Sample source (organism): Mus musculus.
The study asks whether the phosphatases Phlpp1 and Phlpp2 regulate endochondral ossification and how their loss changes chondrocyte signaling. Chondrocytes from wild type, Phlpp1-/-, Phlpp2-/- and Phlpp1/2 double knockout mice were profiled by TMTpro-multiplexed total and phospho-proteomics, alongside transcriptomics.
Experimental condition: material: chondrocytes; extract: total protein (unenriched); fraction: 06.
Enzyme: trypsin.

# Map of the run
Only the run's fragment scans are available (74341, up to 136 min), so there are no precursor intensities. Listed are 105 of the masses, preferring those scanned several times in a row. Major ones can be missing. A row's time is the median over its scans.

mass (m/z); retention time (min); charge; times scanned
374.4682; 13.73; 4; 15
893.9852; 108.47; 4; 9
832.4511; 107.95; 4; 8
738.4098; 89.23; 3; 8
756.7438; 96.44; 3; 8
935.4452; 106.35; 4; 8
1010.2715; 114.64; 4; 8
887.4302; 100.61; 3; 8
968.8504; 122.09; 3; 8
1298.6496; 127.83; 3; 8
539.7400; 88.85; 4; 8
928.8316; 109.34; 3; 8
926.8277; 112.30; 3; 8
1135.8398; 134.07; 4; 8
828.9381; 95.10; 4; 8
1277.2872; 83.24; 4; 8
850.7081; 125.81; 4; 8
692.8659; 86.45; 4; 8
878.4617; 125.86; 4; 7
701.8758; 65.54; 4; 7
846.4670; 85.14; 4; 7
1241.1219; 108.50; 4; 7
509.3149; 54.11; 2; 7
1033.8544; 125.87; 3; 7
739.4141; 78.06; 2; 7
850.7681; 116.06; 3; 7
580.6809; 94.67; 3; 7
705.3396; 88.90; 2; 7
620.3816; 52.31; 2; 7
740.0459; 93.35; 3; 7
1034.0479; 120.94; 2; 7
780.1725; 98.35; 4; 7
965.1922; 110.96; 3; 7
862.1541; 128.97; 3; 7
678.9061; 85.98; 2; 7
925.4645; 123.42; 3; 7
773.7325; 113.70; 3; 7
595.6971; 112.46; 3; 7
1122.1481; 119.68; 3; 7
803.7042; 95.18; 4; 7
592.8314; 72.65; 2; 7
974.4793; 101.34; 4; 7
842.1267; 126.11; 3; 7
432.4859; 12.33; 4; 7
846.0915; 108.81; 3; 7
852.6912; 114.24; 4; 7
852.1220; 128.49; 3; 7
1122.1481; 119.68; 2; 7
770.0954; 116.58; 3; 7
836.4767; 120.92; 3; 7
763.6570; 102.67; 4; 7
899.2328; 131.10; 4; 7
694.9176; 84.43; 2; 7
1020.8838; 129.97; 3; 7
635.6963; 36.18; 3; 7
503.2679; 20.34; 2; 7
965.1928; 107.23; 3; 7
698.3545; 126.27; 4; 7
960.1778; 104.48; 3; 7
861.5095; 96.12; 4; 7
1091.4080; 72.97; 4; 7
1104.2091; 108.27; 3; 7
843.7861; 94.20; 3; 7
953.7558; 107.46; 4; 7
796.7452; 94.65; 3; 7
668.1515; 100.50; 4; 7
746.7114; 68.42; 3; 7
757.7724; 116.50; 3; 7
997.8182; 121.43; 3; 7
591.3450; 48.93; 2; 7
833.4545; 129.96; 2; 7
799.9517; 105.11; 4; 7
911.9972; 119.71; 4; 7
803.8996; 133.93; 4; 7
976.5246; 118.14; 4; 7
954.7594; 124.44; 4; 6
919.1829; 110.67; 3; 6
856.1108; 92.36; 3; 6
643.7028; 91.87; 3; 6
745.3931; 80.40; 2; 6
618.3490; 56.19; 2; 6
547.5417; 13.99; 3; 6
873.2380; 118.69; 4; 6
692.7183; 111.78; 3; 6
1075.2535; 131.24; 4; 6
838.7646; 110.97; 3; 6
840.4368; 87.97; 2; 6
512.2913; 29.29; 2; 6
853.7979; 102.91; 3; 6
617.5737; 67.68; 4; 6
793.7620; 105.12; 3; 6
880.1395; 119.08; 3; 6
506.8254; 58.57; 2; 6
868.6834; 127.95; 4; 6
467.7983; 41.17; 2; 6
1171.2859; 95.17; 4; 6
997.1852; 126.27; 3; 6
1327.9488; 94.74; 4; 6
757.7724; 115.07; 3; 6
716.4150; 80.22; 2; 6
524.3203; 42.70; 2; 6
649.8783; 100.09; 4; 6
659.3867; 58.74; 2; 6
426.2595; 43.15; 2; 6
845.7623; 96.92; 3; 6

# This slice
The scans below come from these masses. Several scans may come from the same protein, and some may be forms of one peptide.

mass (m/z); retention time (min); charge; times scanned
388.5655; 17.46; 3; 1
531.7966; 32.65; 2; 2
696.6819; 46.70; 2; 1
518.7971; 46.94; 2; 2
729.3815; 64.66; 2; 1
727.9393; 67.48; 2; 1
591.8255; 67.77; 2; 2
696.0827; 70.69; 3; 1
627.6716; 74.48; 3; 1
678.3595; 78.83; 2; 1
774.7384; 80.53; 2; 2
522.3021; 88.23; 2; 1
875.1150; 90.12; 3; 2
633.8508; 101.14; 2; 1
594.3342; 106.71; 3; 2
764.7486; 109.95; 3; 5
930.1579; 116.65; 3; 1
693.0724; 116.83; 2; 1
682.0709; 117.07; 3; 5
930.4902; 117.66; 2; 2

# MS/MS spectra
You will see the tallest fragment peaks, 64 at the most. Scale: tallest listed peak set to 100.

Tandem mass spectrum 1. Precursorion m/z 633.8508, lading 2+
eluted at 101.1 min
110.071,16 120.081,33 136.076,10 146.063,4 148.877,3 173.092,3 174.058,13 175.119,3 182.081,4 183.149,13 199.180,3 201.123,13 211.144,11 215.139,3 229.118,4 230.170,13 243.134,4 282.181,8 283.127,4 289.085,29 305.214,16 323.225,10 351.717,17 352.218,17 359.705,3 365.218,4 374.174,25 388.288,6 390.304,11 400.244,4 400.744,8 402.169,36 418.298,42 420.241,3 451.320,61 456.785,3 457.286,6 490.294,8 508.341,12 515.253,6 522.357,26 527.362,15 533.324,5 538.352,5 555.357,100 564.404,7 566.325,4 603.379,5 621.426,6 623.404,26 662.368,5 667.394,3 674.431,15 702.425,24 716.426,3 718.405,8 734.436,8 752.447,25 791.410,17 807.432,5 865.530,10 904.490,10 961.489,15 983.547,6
Peptide: [Acetyl]-MDIIETAK[TMTpro]
Confidence in the match: confident, 99%
From: Phosphatidylcholine:ceramide cholinephosphotransferase 2 (Sgms2, Q9D4B1)
What each peak is: a1 at 146.063, b1 at 174.058, b2 at 289.085, tag ion at 305.214, a3 at 374.174, b3 at 402.169, y1 at 451.320, b4 at 515.253, y2 at 522.357, y3 at 623.404, y4-H2O at 734.436, y4 at 752.447, y5 at 865.530
Further peaks fit a co-eluting peptide: [TMTpro]-EVEELILTESK[TMTpro]/3 at m/z 633.37, with b2 at 533.324, y2 at 538.352, b3 at 662.368, y3 at 667.394, b4 at 791.410, b5 at 904.490

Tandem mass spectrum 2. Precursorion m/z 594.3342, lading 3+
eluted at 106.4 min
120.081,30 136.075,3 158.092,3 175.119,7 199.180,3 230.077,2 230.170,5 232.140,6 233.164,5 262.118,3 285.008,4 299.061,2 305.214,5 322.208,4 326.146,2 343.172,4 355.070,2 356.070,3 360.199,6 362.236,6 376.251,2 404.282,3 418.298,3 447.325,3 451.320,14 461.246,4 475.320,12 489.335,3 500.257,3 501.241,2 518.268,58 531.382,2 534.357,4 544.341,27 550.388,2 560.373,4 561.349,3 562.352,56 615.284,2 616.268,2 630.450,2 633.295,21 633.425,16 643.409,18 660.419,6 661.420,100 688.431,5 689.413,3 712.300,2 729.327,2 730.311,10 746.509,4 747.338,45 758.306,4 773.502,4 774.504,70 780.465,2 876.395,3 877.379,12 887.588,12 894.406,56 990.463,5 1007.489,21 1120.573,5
Peptide: [TMTpro]-GLSVLLFNDGTQGR
Confidence in the match: confident, 99%
From: Phosphoacetylglucosamine mutase (Pgm3, Q9CYR6)
What each peak is: imm(F) at 120.081, y1-NH3 at 158.092, y1 at 175.119, int. ND at 230.077, y2 at 232.140, int. FN at 262.118, tag ion at 305.214, y3-NH3 at 343.172, y3 at 360.199, b1 at 362.236, a2 at 447.325, y4 at 461.246, b2 at 475.320, y5-H2O at 500.257, y5-NH3 at 501.241, y5 at 518.268, a3 at 534.357, b3-H2O at 544.341, b3 at 562.352, y6-H2O at 615.284, y6-NH3 at 616.268, y6 at 633.295, a4 at 633.425, b4-H2O at 643.409, b4 at 661.420, y7-H2O at 729.327, y7-NH3 at 730.311, a5 at 746.509, y7 at 747.338, b5 at 774.504, y8-H2O at 876.395, y8-NH3 at 877.379, b6 at 887.588, y8 at 894.406, y9-NH3 at 990.463, y9 at 1007.489, y10 at 1120.573

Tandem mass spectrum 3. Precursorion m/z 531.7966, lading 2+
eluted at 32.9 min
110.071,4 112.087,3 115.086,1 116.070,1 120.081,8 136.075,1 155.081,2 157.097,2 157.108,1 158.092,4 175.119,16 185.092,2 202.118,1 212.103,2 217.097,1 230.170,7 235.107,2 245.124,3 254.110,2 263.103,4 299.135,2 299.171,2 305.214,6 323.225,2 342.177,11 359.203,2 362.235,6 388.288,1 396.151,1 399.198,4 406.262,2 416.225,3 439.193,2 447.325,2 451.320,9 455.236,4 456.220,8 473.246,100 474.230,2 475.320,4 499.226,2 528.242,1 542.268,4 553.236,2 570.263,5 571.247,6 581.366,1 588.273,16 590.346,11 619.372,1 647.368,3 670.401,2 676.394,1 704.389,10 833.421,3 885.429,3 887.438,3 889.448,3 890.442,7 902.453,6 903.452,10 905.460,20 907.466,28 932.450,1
Peptide: [TMTpro]-GIN[Deamidated]GGPSR
Confidence in the match: confident, 99%
From: Ataxin-2-like protein (Atxn2l, Q7TQH0)
What each peak is: imm(R-NH3) at 112.087, int. GP at 155.081, int. PS-CO at 157.097, y1-H2O at 157.108, y1-NH3 at 158.092, y1 at 175.119, int. PS at 185.092, int. GGP at 212.103, y2-NH3 at 245.124, int. GGPS at 299.135, tag ion at 305.214, y3-NH3 at 342.177, y3 at 359.203, b1 at 362.235, y4-NH3 at 399.198, y4 at 416.225, a2 at 447.325, y5-H2O at 455.236, y5-NH3 at 456.220, y5 at 473.246, b2 at 475.320, y6-H2O at 570.263, y6-NH3 at 571.247, y6 at 588.273, b3 at 590.346, a4 at 619.372, b4 at 647.368, a5 at 676.394, b5 at 704.389

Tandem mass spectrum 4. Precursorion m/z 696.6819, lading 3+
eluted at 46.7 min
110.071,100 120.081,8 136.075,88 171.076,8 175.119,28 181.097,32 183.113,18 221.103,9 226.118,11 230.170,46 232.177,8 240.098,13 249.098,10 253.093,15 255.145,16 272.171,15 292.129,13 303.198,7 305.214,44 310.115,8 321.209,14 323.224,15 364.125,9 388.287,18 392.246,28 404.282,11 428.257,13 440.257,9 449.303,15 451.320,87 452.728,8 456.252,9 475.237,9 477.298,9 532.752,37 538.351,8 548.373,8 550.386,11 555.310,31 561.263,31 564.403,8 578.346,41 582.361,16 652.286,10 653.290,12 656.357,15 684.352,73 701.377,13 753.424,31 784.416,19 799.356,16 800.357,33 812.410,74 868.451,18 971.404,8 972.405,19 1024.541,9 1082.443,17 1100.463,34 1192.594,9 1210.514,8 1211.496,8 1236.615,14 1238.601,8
Peptide: [TMTpro]-SYEQHN[Deamidated]GVDGNMK[TMTpro]
Confidence in the match: confident, 99%
From: Metastasis-associated protein MTA1 (Mta1, Q8K4B0)
What each peak is: imm(H) at 110.071, imm(Y) at 136.075, int. HN[Deamidated] at 253.093, tag ion at 305.214, int. HN[Deamidated]G at 310.115, b1 at 392.246, y1 at 451.320, b5(2+) at 475.237, b6(2+) at 532.752, b2 at 555.310, b7(2+) at 561.263, y2 at 582.361, a3 at 656.357, b3 at 684.352, y4 at 753.424, a4 at 784.416, b4 at 812.410, y5 at 868.451, y7 at 1024.541

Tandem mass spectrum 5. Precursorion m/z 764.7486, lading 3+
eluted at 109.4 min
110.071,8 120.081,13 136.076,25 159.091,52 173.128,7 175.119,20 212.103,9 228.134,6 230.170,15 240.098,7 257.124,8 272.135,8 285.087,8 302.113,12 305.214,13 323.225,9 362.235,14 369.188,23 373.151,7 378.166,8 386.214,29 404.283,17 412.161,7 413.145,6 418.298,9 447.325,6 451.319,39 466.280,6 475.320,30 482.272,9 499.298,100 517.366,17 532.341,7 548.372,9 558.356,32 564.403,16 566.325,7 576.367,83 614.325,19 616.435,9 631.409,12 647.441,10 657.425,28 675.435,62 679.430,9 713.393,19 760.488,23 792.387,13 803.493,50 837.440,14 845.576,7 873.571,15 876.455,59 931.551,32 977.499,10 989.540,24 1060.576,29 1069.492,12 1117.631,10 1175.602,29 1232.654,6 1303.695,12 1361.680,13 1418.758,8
Peptide: [TMTpro]-GLTVQQWDAIYVDLPNR
Confidence in the match: confident, 99%
From: Phosphoacetylglucosamine mutase (Pgm3, Q9CYR6)
What each peak is: imm(Y) at 136.076, imm(W) at 159.091, y1 at 175.119, int. PN at 212.103, int. VQ at 228.134, int. QQ at 257.124, y2-NH3 at 272.135, int. WD at 302.113, tag ion at 305.214, b1 at 362.235, y3-NH3 at 369.188, int. WDA at 373.151, int. YVD at 378.166, y3 at 386.214, a2 at 447.325, b2 at 475.320, y4-NH3 at 482.272, y4 at 499.298, a3 at 548.372, b3-H2O at 558.356, b3 at 576.367, y5 at 614.325, a4 at 647.441, b4-H2O at 657.425, b4 at 675.435, y6 at 713.393, b5 at 803.493, y7 at 876.455, b6 at 931.551, y8 at 989.540, y9 at 1060.576, b7 at 1117.631, y10 at 1175.602, b8 at 1232.654, b9 at 1303.695, y11 at 1361.680
Further peaks fit a co-eluting peptide: [TMTpro]-VLVSGLPPSGSWQDLK[TMTpro]/3 at m/z 764.45, with y1 at 451.319, b2 at 517.366, y2 at 564.403, b3 at 616.435, y3 at 679.430, b5 at 760.488, b6 at 873.571, y10 at 1418.758

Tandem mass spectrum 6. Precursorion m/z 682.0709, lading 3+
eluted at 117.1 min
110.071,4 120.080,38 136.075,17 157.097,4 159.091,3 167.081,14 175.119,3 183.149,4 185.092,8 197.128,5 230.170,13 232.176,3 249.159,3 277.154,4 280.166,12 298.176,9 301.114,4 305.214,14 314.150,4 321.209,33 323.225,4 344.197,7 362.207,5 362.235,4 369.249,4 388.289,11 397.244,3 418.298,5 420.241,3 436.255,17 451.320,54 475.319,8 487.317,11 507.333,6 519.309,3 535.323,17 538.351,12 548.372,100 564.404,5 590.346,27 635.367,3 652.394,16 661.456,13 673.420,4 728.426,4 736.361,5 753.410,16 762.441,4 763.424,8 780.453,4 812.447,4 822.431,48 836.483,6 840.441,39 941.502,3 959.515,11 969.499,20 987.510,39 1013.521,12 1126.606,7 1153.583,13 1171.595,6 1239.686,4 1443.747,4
Peptide: [TMTpro]-GIDYSFPSLVLPK[TMTpro]
Confidence in the match: confident, 99%
From: MKI67 FHA domain-interacting nucleolar phosphoprotein (Nifk, Q91VE6)
What each peak is: imm(F) at 120.080, imm(Y) at 136.075, int. PS-CO at 157.097, int. PS-H2O at 167.081, int. PS at 185.092, int. PSL-H2O at 280.166, int. PSL at 298.176, tag ion at 305.214, b1 at 362.235, int. PSLV at 397.244, y1 at 451.320, b2 at 475.319, y2 at 548.372, b3 at 590.346, y3 at 661.456, b4 at 753.410, a5 at 812.447, b5-H2O at 822.431, b5 at 840.441, a6 at 959.515, b6-H2O at 969.499, b6 at 987.510, b8-H2O at 1153.583, b8 at 1171.595

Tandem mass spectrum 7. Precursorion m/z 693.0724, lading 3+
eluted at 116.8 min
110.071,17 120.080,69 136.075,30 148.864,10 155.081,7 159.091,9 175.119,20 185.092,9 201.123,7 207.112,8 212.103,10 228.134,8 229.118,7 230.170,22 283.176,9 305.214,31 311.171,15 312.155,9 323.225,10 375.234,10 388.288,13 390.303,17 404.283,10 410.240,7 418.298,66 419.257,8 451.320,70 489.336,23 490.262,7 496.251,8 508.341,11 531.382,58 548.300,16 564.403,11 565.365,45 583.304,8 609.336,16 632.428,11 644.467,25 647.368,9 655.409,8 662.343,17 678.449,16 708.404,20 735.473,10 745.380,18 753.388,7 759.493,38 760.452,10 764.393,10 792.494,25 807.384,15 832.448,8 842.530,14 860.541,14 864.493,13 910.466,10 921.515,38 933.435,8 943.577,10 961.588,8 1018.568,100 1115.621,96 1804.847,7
Peptide: [TMTpro]-LLLDTTPPGGVVLSSFR via the M+1 peak
Confidence in the match: confident, 99%
From: Ral guanine nucleotide dissociation stimulator-like 2 (Rgl2, Q61193)
What each peak is: imm(F) at 120.080, int. PG at 155.081, y1 at 175.119, int. LS at 201.123, int. PGG at 212.103, int. LD at 229.118, tag ion at 305.214, int. PGGV at 311.171, a1 at 390.303, int. PGGVV at 410.240, b1 at 418.298, y4 at 496.251, b2 at 531.382, y5 at 609.336, b3 at 644.467, y6 at 708.404, b4 at 759.493, b5-H2O at 842.530, b5 at 860.541, y8 at 864.493, y9 at 921.515, b6-H2O at 943.577, b6 at 961.588, y10 at 1018.568, y11 at 1115.621

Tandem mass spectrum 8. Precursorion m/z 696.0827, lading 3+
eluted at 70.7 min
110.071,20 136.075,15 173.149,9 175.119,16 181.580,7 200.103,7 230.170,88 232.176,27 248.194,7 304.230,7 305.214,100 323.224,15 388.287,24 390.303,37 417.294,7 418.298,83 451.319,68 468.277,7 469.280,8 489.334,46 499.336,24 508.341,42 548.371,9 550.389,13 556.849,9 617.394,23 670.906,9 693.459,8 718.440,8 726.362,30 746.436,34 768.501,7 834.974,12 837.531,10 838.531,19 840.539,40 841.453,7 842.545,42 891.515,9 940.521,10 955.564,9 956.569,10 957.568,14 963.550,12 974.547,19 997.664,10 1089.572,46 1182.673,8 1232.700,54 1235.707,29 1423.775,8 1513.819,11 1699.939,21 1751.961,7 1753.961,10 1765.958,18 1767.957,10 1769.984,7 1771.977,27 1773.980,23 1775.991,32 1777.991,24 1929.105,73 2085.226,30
Peptide: [TMTpro]-LAQELDDGK[TMTpro]GK[TMTpro]
Confidence in the match: confident, 99%
From: Phosphoacetylglucosamine mutase (Pgm3, Q9CYR6)
What each peak is: tag ion at 305.214, a1 at 390.303, b1 at 418.298, y1 at 451.319, b2 at 489.334, y4(2+) at 499.336, y2 at 508.341, y5(2+) at 556.849, b3 at 617.394, y7(2+) at 670.906, a4 at 718.440, b4 at 746.436, y10(2+) at 834.974, b6 at 974.547, y4 at 997.664, b7 at 1089.572

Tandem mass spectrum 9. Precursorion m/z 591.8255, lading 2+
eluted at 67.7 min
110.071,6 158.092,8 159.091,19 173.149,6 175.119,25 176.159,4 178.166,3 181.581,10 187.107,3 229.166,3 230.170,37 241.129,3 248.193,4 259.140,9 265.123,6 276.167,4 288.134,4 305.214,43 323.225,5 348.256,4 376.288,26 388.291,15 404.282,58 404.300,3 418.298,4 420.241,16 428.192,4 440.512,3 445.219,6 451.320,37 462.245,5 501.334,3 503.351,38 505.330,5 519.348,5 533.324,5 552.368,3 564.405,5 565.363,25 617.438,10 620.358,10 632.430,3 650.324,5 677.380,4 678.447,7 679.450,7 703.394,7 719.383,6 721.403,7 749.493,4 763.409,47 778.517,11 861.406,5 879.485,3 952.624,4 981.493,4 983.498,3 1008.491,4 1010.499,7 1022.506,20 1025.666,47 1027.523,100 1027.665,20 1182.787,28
Peptide: [TMTpro]-DLSTWTR
Confidence in the match: confident, 99%
From: Beta-2-syntrophin (Sntb2, Q61235)
What each peak is: y1-NH3 at 158.092, imm(W) at 159.091, y1 at 175.119, y2-NH3 at 259.140, y2 at 276.167, tag ion at 305.214, b1 at 420.241, y3-NH3 at 445.219, y3 at 462.245, a2 at 505.330, b2 at 533.324, b3 at 620.358, y5 at 650.324, b4-H2O at 703.394, b4 at 721.403, y6 at 763.409

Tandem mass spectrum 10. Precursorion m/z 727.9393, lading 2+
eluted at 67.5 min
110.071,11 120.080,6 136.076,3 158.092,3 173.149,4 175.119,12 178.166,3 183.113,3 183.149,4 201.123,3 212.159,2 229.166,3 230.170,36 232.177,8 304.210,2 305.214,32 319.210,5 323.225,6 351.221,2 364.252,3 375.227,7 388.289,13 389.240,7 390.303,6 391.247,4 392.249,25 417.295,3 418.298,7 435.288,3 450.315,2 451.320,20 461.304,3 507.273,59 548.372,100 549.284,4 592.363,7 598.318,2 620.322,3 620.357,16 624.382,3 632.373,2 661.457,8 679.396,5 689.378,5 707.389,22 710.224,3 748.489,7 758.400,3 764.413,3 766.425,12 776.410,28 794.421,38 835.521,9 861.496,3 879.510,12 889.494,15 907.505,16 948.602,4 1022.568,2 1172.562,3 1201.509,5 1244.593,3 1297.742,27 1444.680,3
Peptide: [TMTpro]-SDISSLPK[TMTpro]
Confidence in the match: confident, 99%
From: UPF0688 protein C1orf174 homolog (Q80WR5)
What each peak is: int. IS-H2O at 183.113, int. IS at 201.123, tag ion at 305.214, a1 at 364.252, b1 at 392.249, y1 at 451.320, b2 at 507.273, y2 at 548.372, a3 at 592.363, b3 at 620.357, y3 at 661.457, a4 at 679.396, b4-H2O at 689.378, b4 at 707.389, y4 at 748.489, a5 at 766.425, b5-H2O at 776.410, b5 at 794.421, y5 at 835.521, a6 at 879.510, b6-H2O at 889.494, b6 at 907.505, y6 at 948.602

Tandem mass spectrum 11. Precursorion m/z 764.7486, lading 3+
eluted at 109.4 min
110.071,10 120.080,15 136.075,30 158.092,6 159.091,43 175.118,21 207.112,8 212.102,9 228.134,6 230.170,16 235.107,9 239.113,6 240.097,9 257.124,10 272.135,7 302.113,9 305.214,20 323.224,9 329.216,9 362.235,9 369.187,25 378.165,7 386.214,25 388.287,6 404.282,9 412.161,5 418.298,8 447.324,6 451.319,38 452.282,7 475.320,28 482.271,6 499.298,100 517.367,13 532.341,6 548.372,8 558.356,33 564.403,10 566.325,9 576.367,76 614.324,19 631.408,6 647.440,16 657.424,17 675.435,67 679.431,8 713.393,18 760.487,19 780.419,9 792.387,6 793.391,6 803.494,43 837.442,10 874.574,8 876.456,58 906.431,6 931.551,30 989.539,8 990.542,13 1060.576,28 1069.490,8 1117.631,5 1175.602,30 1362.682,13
Same precursor as scan 5 and at about the same time. The peaks in common include that scan's y3, y4, y5, y6, y7, y8, y9 and y10.
Peptide: [TMTpro]-GLTVQQWDAIYVDLPNR
Confidence in the match: confident, 99%
From: Phosphoacetylglucosamine mutase (Pgm3, Q9CYR6)
What each peak is: imm(Y) at 136.075, y1-NH3 at 158.092, imm(W) at 159.091, y1 at 175.118, int. PN at 212.102, int. VQ at 228.134, int. QQ at 257.124, y2-NH3 at 272.135, int. WD at 302.113, tag ion at 305.214, b1 at 362.235, y3-NH3 at 369.187, int. YVD at 378.165, y3 at 386.214, a2 at 447.324, b2 at 475.320, y4-NH3 at 482.271, y4 at 499.298, a3 at 548.372, b3-H2O at 558.356, b3 at 576.367, y5 at 614.324, a4 at 647.440, b4-H2O at 657.424, b4 at 675.435, y6 at 713.393, b5 at 803.494, y7 at 876.456, b6 at 931.551, y8 at 989.539, y9 at 1060.576, b7 at 1117.631, y10 at 1175.602

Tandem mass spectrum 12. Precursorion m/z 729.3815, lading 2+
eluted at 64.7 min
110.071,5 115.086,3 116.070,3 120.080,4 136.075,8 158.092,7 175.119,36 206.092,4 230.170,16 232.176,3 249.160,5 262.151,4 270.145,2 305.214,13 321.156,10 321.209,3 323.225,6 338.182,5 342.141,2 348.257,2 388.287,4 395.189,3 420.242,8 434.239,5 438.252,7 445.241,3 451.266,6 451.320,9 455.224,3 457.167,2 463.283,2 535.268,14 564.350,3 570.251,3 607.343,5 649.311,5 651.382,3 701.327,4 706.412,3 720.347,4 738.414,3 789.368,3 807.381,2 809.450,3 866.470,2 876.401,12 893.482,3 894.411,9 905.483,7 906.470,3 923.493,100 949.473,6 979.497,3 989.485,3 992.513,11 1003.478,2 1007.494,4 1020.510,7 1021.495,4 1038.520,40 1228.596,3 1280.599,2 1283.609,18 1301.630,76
Peptide: [TMTpro]-DN[Deamidated]GGASSILYR
Confidence in the match: confident, 99%
From: Beta-2-syntrophin (Sntb2, Q61235)
What each peak is: imm(Y) at 136.075, y1-NH3 at 158.092, y1 at 175.119, tag ion at 305.214, y2-NH3 at 321.156, y2 at 338.182, b1 at 420.242, y3-NH3 at 434.239, y3 at 451.266, b2 at 535.268, y4 at 564.350, b4 at 649.311, y5 at 651.382, b5 at 720.347, y6 at 738.414, b6-H2O at 789.368, b6 at 807.381, y7 at 809.450, y8 at 866.470, b7-H2O at 876.401, b7 at 894.411, y9-H2O at 905.483, y9-NH3 at 906.470, y9 at 923.493, a8 at 979.497, b8-H2O at 989.485, b8 at 1007.494, y10-H2O at 1020.510, y10-NH3 at 1021.495, y10 at 1038.520

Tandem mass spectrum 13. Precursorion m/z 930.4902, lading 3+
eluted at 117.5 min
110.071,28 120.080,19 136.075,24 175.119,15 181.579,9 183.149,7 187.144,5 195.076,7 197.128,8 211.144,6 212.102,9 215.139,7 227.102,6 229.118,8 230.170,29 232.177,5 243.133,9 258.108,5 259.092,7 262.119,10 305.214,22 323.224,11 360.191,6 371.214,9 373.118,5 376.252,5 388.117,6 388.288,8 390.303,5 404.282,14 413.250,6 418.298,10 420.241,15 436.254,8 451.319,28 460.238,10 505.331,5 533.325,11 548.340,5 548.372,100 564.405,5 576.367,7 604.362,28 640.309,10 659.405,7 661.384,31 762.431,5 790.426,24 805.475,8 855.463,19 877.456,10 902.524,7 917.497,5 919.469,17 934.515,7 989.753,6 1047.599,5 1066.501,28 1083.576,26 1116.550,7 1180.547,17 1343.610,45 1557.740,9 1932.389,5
Peptide: [TMTpro]-DLQEEM[Oxidation]NYITAIIEEQPK[TMTpro] via the M+1 peak
Confidence in the match: confident, 99%
From: Protein farnesyltransferase/geranylgeranyltransferase type-1 subunit alpha (Fnta, Q61239)
What each peak is: imm(Y) at 136.075, int. IT-CO at 187.144, int. IT-H2O at 197.128, int. IT at 215.139, int. IE at 243.133, int. QE at 258.108, int. EE at 259.092, tag ion at 305.214, b1 at 420.241, y1 at 451.319, a2 at 505.331, b2 at 533.325, y2 at 548.372, y3-NH3 at 659.405, b3 at 661.384, a4 at 762.431, b4 at 790.426, y4 at 805.475, y5-NH3 at 917.497, b5 at 919.469, y5 at 934.515, y6 at 1047.599, b6 at 1066.501, b7-CH4SO at 1116.550, b7 at 1180.547, b8 at 1343.610, b10 at 1557.740

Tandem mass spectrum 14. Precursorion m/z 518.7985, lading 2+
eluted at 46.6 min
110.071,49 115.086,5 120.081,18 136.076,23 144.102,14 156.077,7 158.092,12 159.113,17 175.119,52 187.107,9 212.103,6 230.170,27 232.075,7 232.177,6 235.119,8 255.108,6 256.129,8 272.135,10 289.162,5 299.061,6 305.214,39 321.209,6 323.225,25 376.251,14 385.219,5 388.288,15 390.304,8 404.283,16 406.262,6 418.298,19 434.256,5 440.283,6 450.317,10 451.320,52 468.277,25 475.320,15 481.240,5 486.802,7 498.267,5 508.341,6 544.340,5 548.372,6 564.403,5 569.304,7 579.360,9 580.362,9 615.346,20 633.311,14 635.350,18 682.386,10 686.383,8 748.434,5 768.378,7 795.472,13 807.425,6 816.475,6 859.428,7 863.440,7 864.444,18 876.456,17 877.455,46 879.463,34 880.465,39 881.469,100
Peptide: [TMTpro]-LGC[Carbamidomethyl]LGGR
Confidence in the match: unlikely, 35%
From: Netrin receptor UNC5 (Unc5b, Q3UH38), if the peptide is right
What each peak is: y1-NH3 at 158.092, y1 at 175.119, y3-NH3 at 272.135, y3 at 289.162, tag ion at 305.214, y4-NH3 at 385.219, a1 at 390.304, b1 at 418.298, b2 at 475.320, b3 at 635.350, b4 at 748.434

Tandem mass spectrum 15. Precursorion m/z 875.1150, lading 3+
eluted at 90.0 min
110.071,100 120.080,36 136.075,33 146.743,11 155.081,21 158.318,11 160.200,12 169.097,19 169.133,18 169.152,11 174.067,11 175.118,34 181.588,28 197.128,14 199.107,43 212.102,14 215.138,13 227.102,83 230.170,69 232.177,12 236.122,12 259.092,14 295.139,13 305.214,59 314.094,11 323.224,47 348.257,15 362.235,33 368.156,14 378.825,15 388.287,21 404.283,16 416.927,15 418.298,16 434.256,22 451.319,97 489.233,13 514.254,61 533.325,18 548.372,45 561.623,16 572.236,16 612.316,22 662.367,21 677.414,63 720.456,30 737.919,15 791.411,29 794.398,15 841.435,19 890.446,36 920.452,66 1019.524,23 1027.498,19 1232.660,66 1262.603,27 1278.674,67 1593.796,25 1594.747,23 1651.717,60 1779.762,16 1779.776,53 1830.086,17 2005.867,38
Peptide: [TMTpro]-EVEEEVENPEMVDLPEK[TMTpro]
Confidence in the match: confident, 98%
From: Metastasis-associated protein MTA1 (Mta1, Q8K4B0)
What each peak is: tag ion at 305.214, b1 at 434.256, y1 at 451.319, b2 at 533.325, b3 at 662.367, y3 at 677.414, b4 at 791.411, y11-NH3(2+) at 794.398, b5 at 920.452, b6 at 1019.524, b8 at 1262.603

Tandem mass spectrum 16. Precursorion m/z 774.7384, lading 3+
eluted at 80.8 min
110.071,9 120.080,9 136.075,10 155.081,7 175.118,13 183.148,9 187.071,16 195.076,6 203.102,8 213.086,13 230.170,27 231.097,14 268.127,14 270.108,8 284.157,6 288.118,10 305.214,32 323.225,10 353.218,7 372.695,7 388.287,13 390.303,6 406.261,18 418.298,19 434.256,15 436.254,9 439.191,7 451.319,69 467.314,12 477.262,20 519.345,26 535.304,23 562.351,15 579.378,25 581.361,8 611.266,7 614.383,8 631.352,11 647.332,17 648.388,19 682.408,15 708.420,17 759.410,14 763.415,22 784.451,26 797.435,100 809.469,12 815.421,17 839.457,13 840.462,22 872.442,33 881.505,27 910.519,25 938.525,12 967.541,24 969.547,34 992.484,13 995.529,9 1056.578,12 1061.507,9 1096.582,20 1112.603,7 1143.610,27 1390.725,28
Peptide: [TMTpro]-TLYDLGETEGETEQK[TMTpro] via the M+1 peak
Confidence in the match: confident, 99%
From: 40S small subunit processome assembly factor 1 (Fsaf1, Q8CIL4)
What each peak is: imm(Y) at 136.075, int. GET-H2O at 270.108, int. GET at 288.118, tag ion at 305.214, b1 at 406.261, y1 at 451.319, b2 at 519.345, y2-NH3 at 562.351, y2 at 579.378, b3 at 682.408, y3 at 708.420, b4 at 797.435, y4 at 809.469, b5 at 910.519, b6 at 967.541, y6 at 995.529, b7 at 1096.582

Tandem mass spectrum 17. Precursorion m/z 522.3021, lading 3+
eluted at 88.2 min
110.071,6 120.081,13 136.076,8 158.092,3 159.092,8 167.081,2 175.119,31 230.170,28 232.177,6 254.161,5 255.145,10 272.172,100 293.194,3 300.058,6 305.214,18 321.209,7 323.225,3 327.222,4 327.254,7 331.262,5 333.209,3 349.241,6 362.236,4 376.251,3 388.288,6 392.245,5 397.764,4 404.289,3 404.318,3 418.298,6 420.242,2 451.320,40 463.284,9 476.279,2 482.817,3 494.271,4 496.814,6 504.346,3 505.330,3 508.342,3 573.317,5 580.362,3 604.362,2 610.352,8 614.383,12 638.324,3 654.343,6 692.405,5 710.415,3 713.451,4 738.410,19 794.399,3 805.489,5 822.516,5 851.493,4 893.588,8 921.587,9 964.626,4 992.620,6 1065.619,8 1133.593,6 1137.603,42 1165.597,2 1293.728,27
Peptide: [TMTpro]-RFTLVAWDPR
Confidence in the match: confident, 98%
From: Serine hydrolase BPHL (Bphl, Q8R164)
What each peak is: imm(F) at 120.081, y1-NH3 at 158.092, imm(W) at 159.092, y1 at 175.119, y2-H2O at 254.161, y2-NH3 at 255.145, y2 at 272.172, tag ion at 305.214, b6(2+) at 496.814, b3-NH3 at 692.405, b4-NH3 at 805.489, b4 at 822.516, a5 at 893.588, b5 at 921.587, a6 at 964.626, b6 at 992.620, b8 at 1293.728

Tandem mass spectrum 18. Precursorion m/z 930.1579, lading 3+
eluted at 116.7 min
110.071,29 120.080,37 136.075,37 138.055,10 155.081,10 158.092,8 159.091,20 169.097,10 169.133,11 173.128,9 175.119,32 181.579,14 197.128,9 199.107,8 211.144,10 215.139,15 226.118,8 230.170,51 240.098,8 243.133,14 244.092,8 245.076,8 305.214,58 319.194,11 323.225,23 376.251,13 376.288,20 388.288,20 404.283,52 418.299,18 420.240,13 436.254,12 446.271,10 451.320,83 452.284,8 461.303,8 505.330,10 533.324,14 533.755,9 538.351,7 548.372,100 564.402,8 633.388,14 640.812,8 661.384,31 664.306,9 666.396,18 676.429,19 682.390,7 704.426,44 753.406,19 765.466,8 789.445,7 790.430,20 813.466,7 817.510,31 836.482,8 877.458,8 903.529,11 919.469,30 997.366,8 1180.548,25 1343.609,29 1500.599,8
Peptide: [TMTpro]-DLQEEM[Oxidation]NYITAIIEEQPK[TMTpro]
Confidence in the match: confident, 99%
From: Protein farnesyltransferase/geranylgeranyltransferase type-1 subunit alpha (Fnta, Q61239)
What each peak is: imm(Y) at 136.075, tag ion at 305.214, b1 at 420.240, y1 at 451.320, a2 at 505.330, b2 at 533.324, y2 at 548.372, a3 at 633.388, b3 at 661.384, y3 at 676.429, b4 at 790.430, b5 at 919.469, b7 at 1180.548, b8 at 1343.609

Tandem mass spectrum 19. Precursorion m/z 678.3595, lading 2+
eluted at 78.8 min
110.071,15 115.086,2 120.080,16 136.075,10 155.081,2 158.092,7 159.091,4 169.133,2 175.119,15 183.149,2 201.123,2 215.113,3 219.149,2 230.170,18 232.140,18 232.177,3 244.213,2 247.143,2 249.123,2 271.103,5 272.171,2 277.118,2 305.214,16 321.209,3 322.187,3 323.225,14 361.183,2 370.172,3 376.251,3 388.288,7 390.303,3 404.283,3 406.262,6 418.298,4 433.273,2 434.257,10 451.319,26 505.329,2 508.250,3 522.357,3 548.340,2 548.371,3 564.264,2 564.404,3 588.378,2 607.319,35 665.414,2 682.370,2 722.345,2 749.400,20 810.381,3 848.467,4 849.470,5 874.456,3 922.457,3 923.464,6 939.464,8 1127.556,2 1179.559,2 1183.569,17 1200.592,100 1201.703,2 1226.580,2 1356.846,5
Peptide: [TMTpro]-EISDVFEGR
Confidence in the match: confident, 99%
From: Alpha-catulin (Ctnnal1, O88327)
What each peak is: imm(F) at 120.080, y1-NH3 at 158.092, y1 at 175.119, y2-NH3 at 215.113, y2 at 232.140, tag ion at 305.214, y3 at 361.183, a1 at 406.262, b1 at 434.257, y4 at 508.250, y5 at 607.319, y6 at 722.345, b4 at 749.400, b5 at 848.467, y8 at 922.457

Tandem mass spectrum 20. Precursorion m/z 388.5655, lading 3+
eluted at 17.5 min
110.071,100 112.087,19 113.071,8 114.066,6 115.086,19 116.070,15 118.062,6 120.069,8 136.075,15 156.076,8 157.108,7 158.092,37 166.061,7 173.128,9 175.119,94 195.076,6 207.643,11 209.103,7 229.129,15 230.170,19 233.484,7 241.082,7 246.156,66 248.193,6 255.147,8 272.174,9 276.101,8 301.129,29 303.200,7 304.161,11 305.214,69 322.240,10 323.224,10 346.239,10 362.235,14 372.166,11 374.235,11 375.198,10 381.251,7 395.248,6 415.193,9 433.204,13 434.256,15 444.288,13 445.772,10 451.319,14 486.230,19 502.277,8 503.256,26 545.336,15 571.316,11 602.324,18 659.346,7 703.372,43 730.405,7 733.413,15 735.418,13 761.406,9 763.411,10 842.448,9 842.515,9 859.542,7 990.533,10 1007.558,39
Peptide: [TMTpro]-RTVQEAR
Confidence in the match: confident, 99%
From: EKC/KEOPS complex subunit Tp53rkb (Tp53rkb, Q99PW4)
What each peak is: imm(R-NH3) at 112.087, y1-H2O at 157.108, y1-NH3 at 158.092, y1 at 175.119, y2-NH3 at 229.129, y2 at 246.156, tag ion at 305.214, y3 at 375.198, b4(2+) at 395.248, y4-NH3 at 486.230, y4 at 503.256, b2-NH3 at 545.336, y5 at 602.324, y6 at 703.372

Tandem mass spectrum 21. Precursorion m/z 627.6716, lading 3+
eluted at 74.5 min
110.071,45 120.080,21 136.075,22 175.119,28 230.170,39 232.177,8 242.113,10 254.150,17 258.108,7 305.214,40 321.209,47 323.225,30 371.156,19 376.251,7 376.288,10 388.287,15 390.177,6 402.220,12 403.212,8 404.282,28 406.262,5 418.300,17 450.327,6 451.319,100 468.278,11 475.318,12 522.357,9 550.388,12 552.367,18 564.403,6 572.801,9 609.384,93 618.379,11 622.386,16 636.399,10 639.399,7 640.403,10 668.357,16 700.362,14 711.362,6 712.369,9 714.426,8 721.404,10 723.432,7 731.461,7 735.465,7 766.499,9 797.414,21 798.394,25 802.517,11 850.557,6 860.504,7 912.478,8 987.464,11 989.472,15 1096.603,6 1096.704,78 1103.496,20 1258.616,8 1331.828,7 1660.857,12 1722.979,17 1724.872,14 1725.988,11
Peptide: [TMTpro]-LEALESHPPGELER
Confidence in the match: probable, 90%
From: Ral guanine nucleotide dissociation stimulator-like 2 (Rgl2, Q61193)
What each peak is: imm(H) at 110.071, y1 at 175.119, tag ion at 305.214, b1 at 418.300, b3 at 618.379, y6 at 700.362, b4 at 731.461, y7 at 797.414, b5 at 860.504

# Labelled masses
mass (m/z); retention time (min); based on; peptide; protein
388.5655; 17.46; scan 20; [TMTpro]-RTVQEAR; Tp53rkb
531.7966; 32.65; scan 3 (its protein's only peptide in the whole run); [TMTpro]-GIN[Deamidated]GGPSR; Atxn2l (rests on one peptide)
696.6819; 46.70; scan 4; [TMTpro]-SYEQHN[Deamidated]GVDGNMK[TMTpro]; Mta1
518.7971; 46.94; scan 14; [TMTpro]-LGC[Carbamidomethyl]LGGR (only a guess); Unc5b, if the peptide is right
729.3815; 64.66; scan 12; [TMTpro]-DN[Deamidated]GGASSILYR; Sntb2
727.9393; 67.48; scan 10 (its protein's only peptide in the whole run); [TMTpro]-SDISSLPK[TMTpro]; UPF0688 protein C1orf174 homolog (Q80WR5) (rests on one peptide)
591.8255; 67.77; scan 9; [TMTpro]-DLSTWTR; Sntb2
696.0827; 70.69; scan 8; [TMTpro]-LAQELDDGK[TMTpro]GK[TMTpro]; Pgm3
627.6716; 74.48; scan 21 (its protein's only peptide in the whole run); [TMTpro]-LEALESHPPGELER; Rgl2 (rests on one peptide)
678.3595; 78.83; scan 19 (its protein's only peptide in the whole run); [TMTpro]-EISDVFEGR; Ctnnal1 (rests on one peptide)
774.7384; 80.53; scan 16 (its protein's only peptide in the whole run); [TMTpro]-TLYDLGETEGETEQK[TMTpro] via the M+1 peak; Fsaf1 (rests on one peptide)
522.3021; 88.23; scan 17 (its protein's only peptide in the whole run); [TMTpro]-RFTLVAWDPR; Bphl (rests on one peptide)
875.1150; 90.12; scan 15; [TMTpro]-EVEEEVENPEMVDLPEK[TMTpro]; Mta1
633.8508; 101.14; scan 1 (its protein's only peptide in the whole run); [Acetyl]-MDIIETAK[TMTpro]; Sgms2 (rests on one peptide)
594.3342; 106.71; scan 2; [TMTpro]-GLSVLLFNDGTQGR; Pgm3
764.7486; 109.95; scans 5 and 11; [TMTpro]-GLTVQQWDAIYVDLPNR; Pgm3
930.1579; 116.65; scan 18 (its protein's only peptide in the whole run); [TMTpro]-DLQEEM[Oxidation]NYITAIIEEQPK[TMTpro]; Fnta (rests on one peptide)
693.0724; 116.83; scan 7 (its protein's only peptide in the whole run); [TMTpro]-LLLDTTPPGGVVLSSFR via the M+1 peak; Rgl2 (rests on one peptide)
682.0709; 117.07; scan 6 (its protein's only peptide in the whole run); [TMTpro]-GIDYSFPSLVLPK[TMTpro]; Nifk (rests on one peptide)
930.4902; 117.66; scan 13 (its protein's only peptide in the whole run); [TMTpro]-DLQEEM[Oxidation]NYITAIIEEQPK[TMTpro] via the M+1 peak; Fnta (rests on one peptide)

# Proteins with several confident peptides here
- Scans 2, 5, 8 and 11: 3 peptides of Phosphoacetylglucosamine mutase (Pgm3, Q9CYR6). These scans cover residues 231-244, 390-400 and 434-450 of its 542 residues.
- Scans 4 and 15: 2 peptides of Metastasis-associated protein MTA1 (Mta1, Q8K4B0). These scans cover residues 82-98 and 584-596 of its 715 residues.
- Scans 7 and 21: 2 peptides of Ral guanine nucleotide dissociation stimulator-like 2 (Rgl2, Q61193). These scans cover residues 8-24 and 141-154 of its 778 residues.
- Scans 9 and 12: 2 peptides of Beta-2-syntrophin (Sntb2, Q61235). These scans cover residues 404-410 and 452-462 of its 520 residues.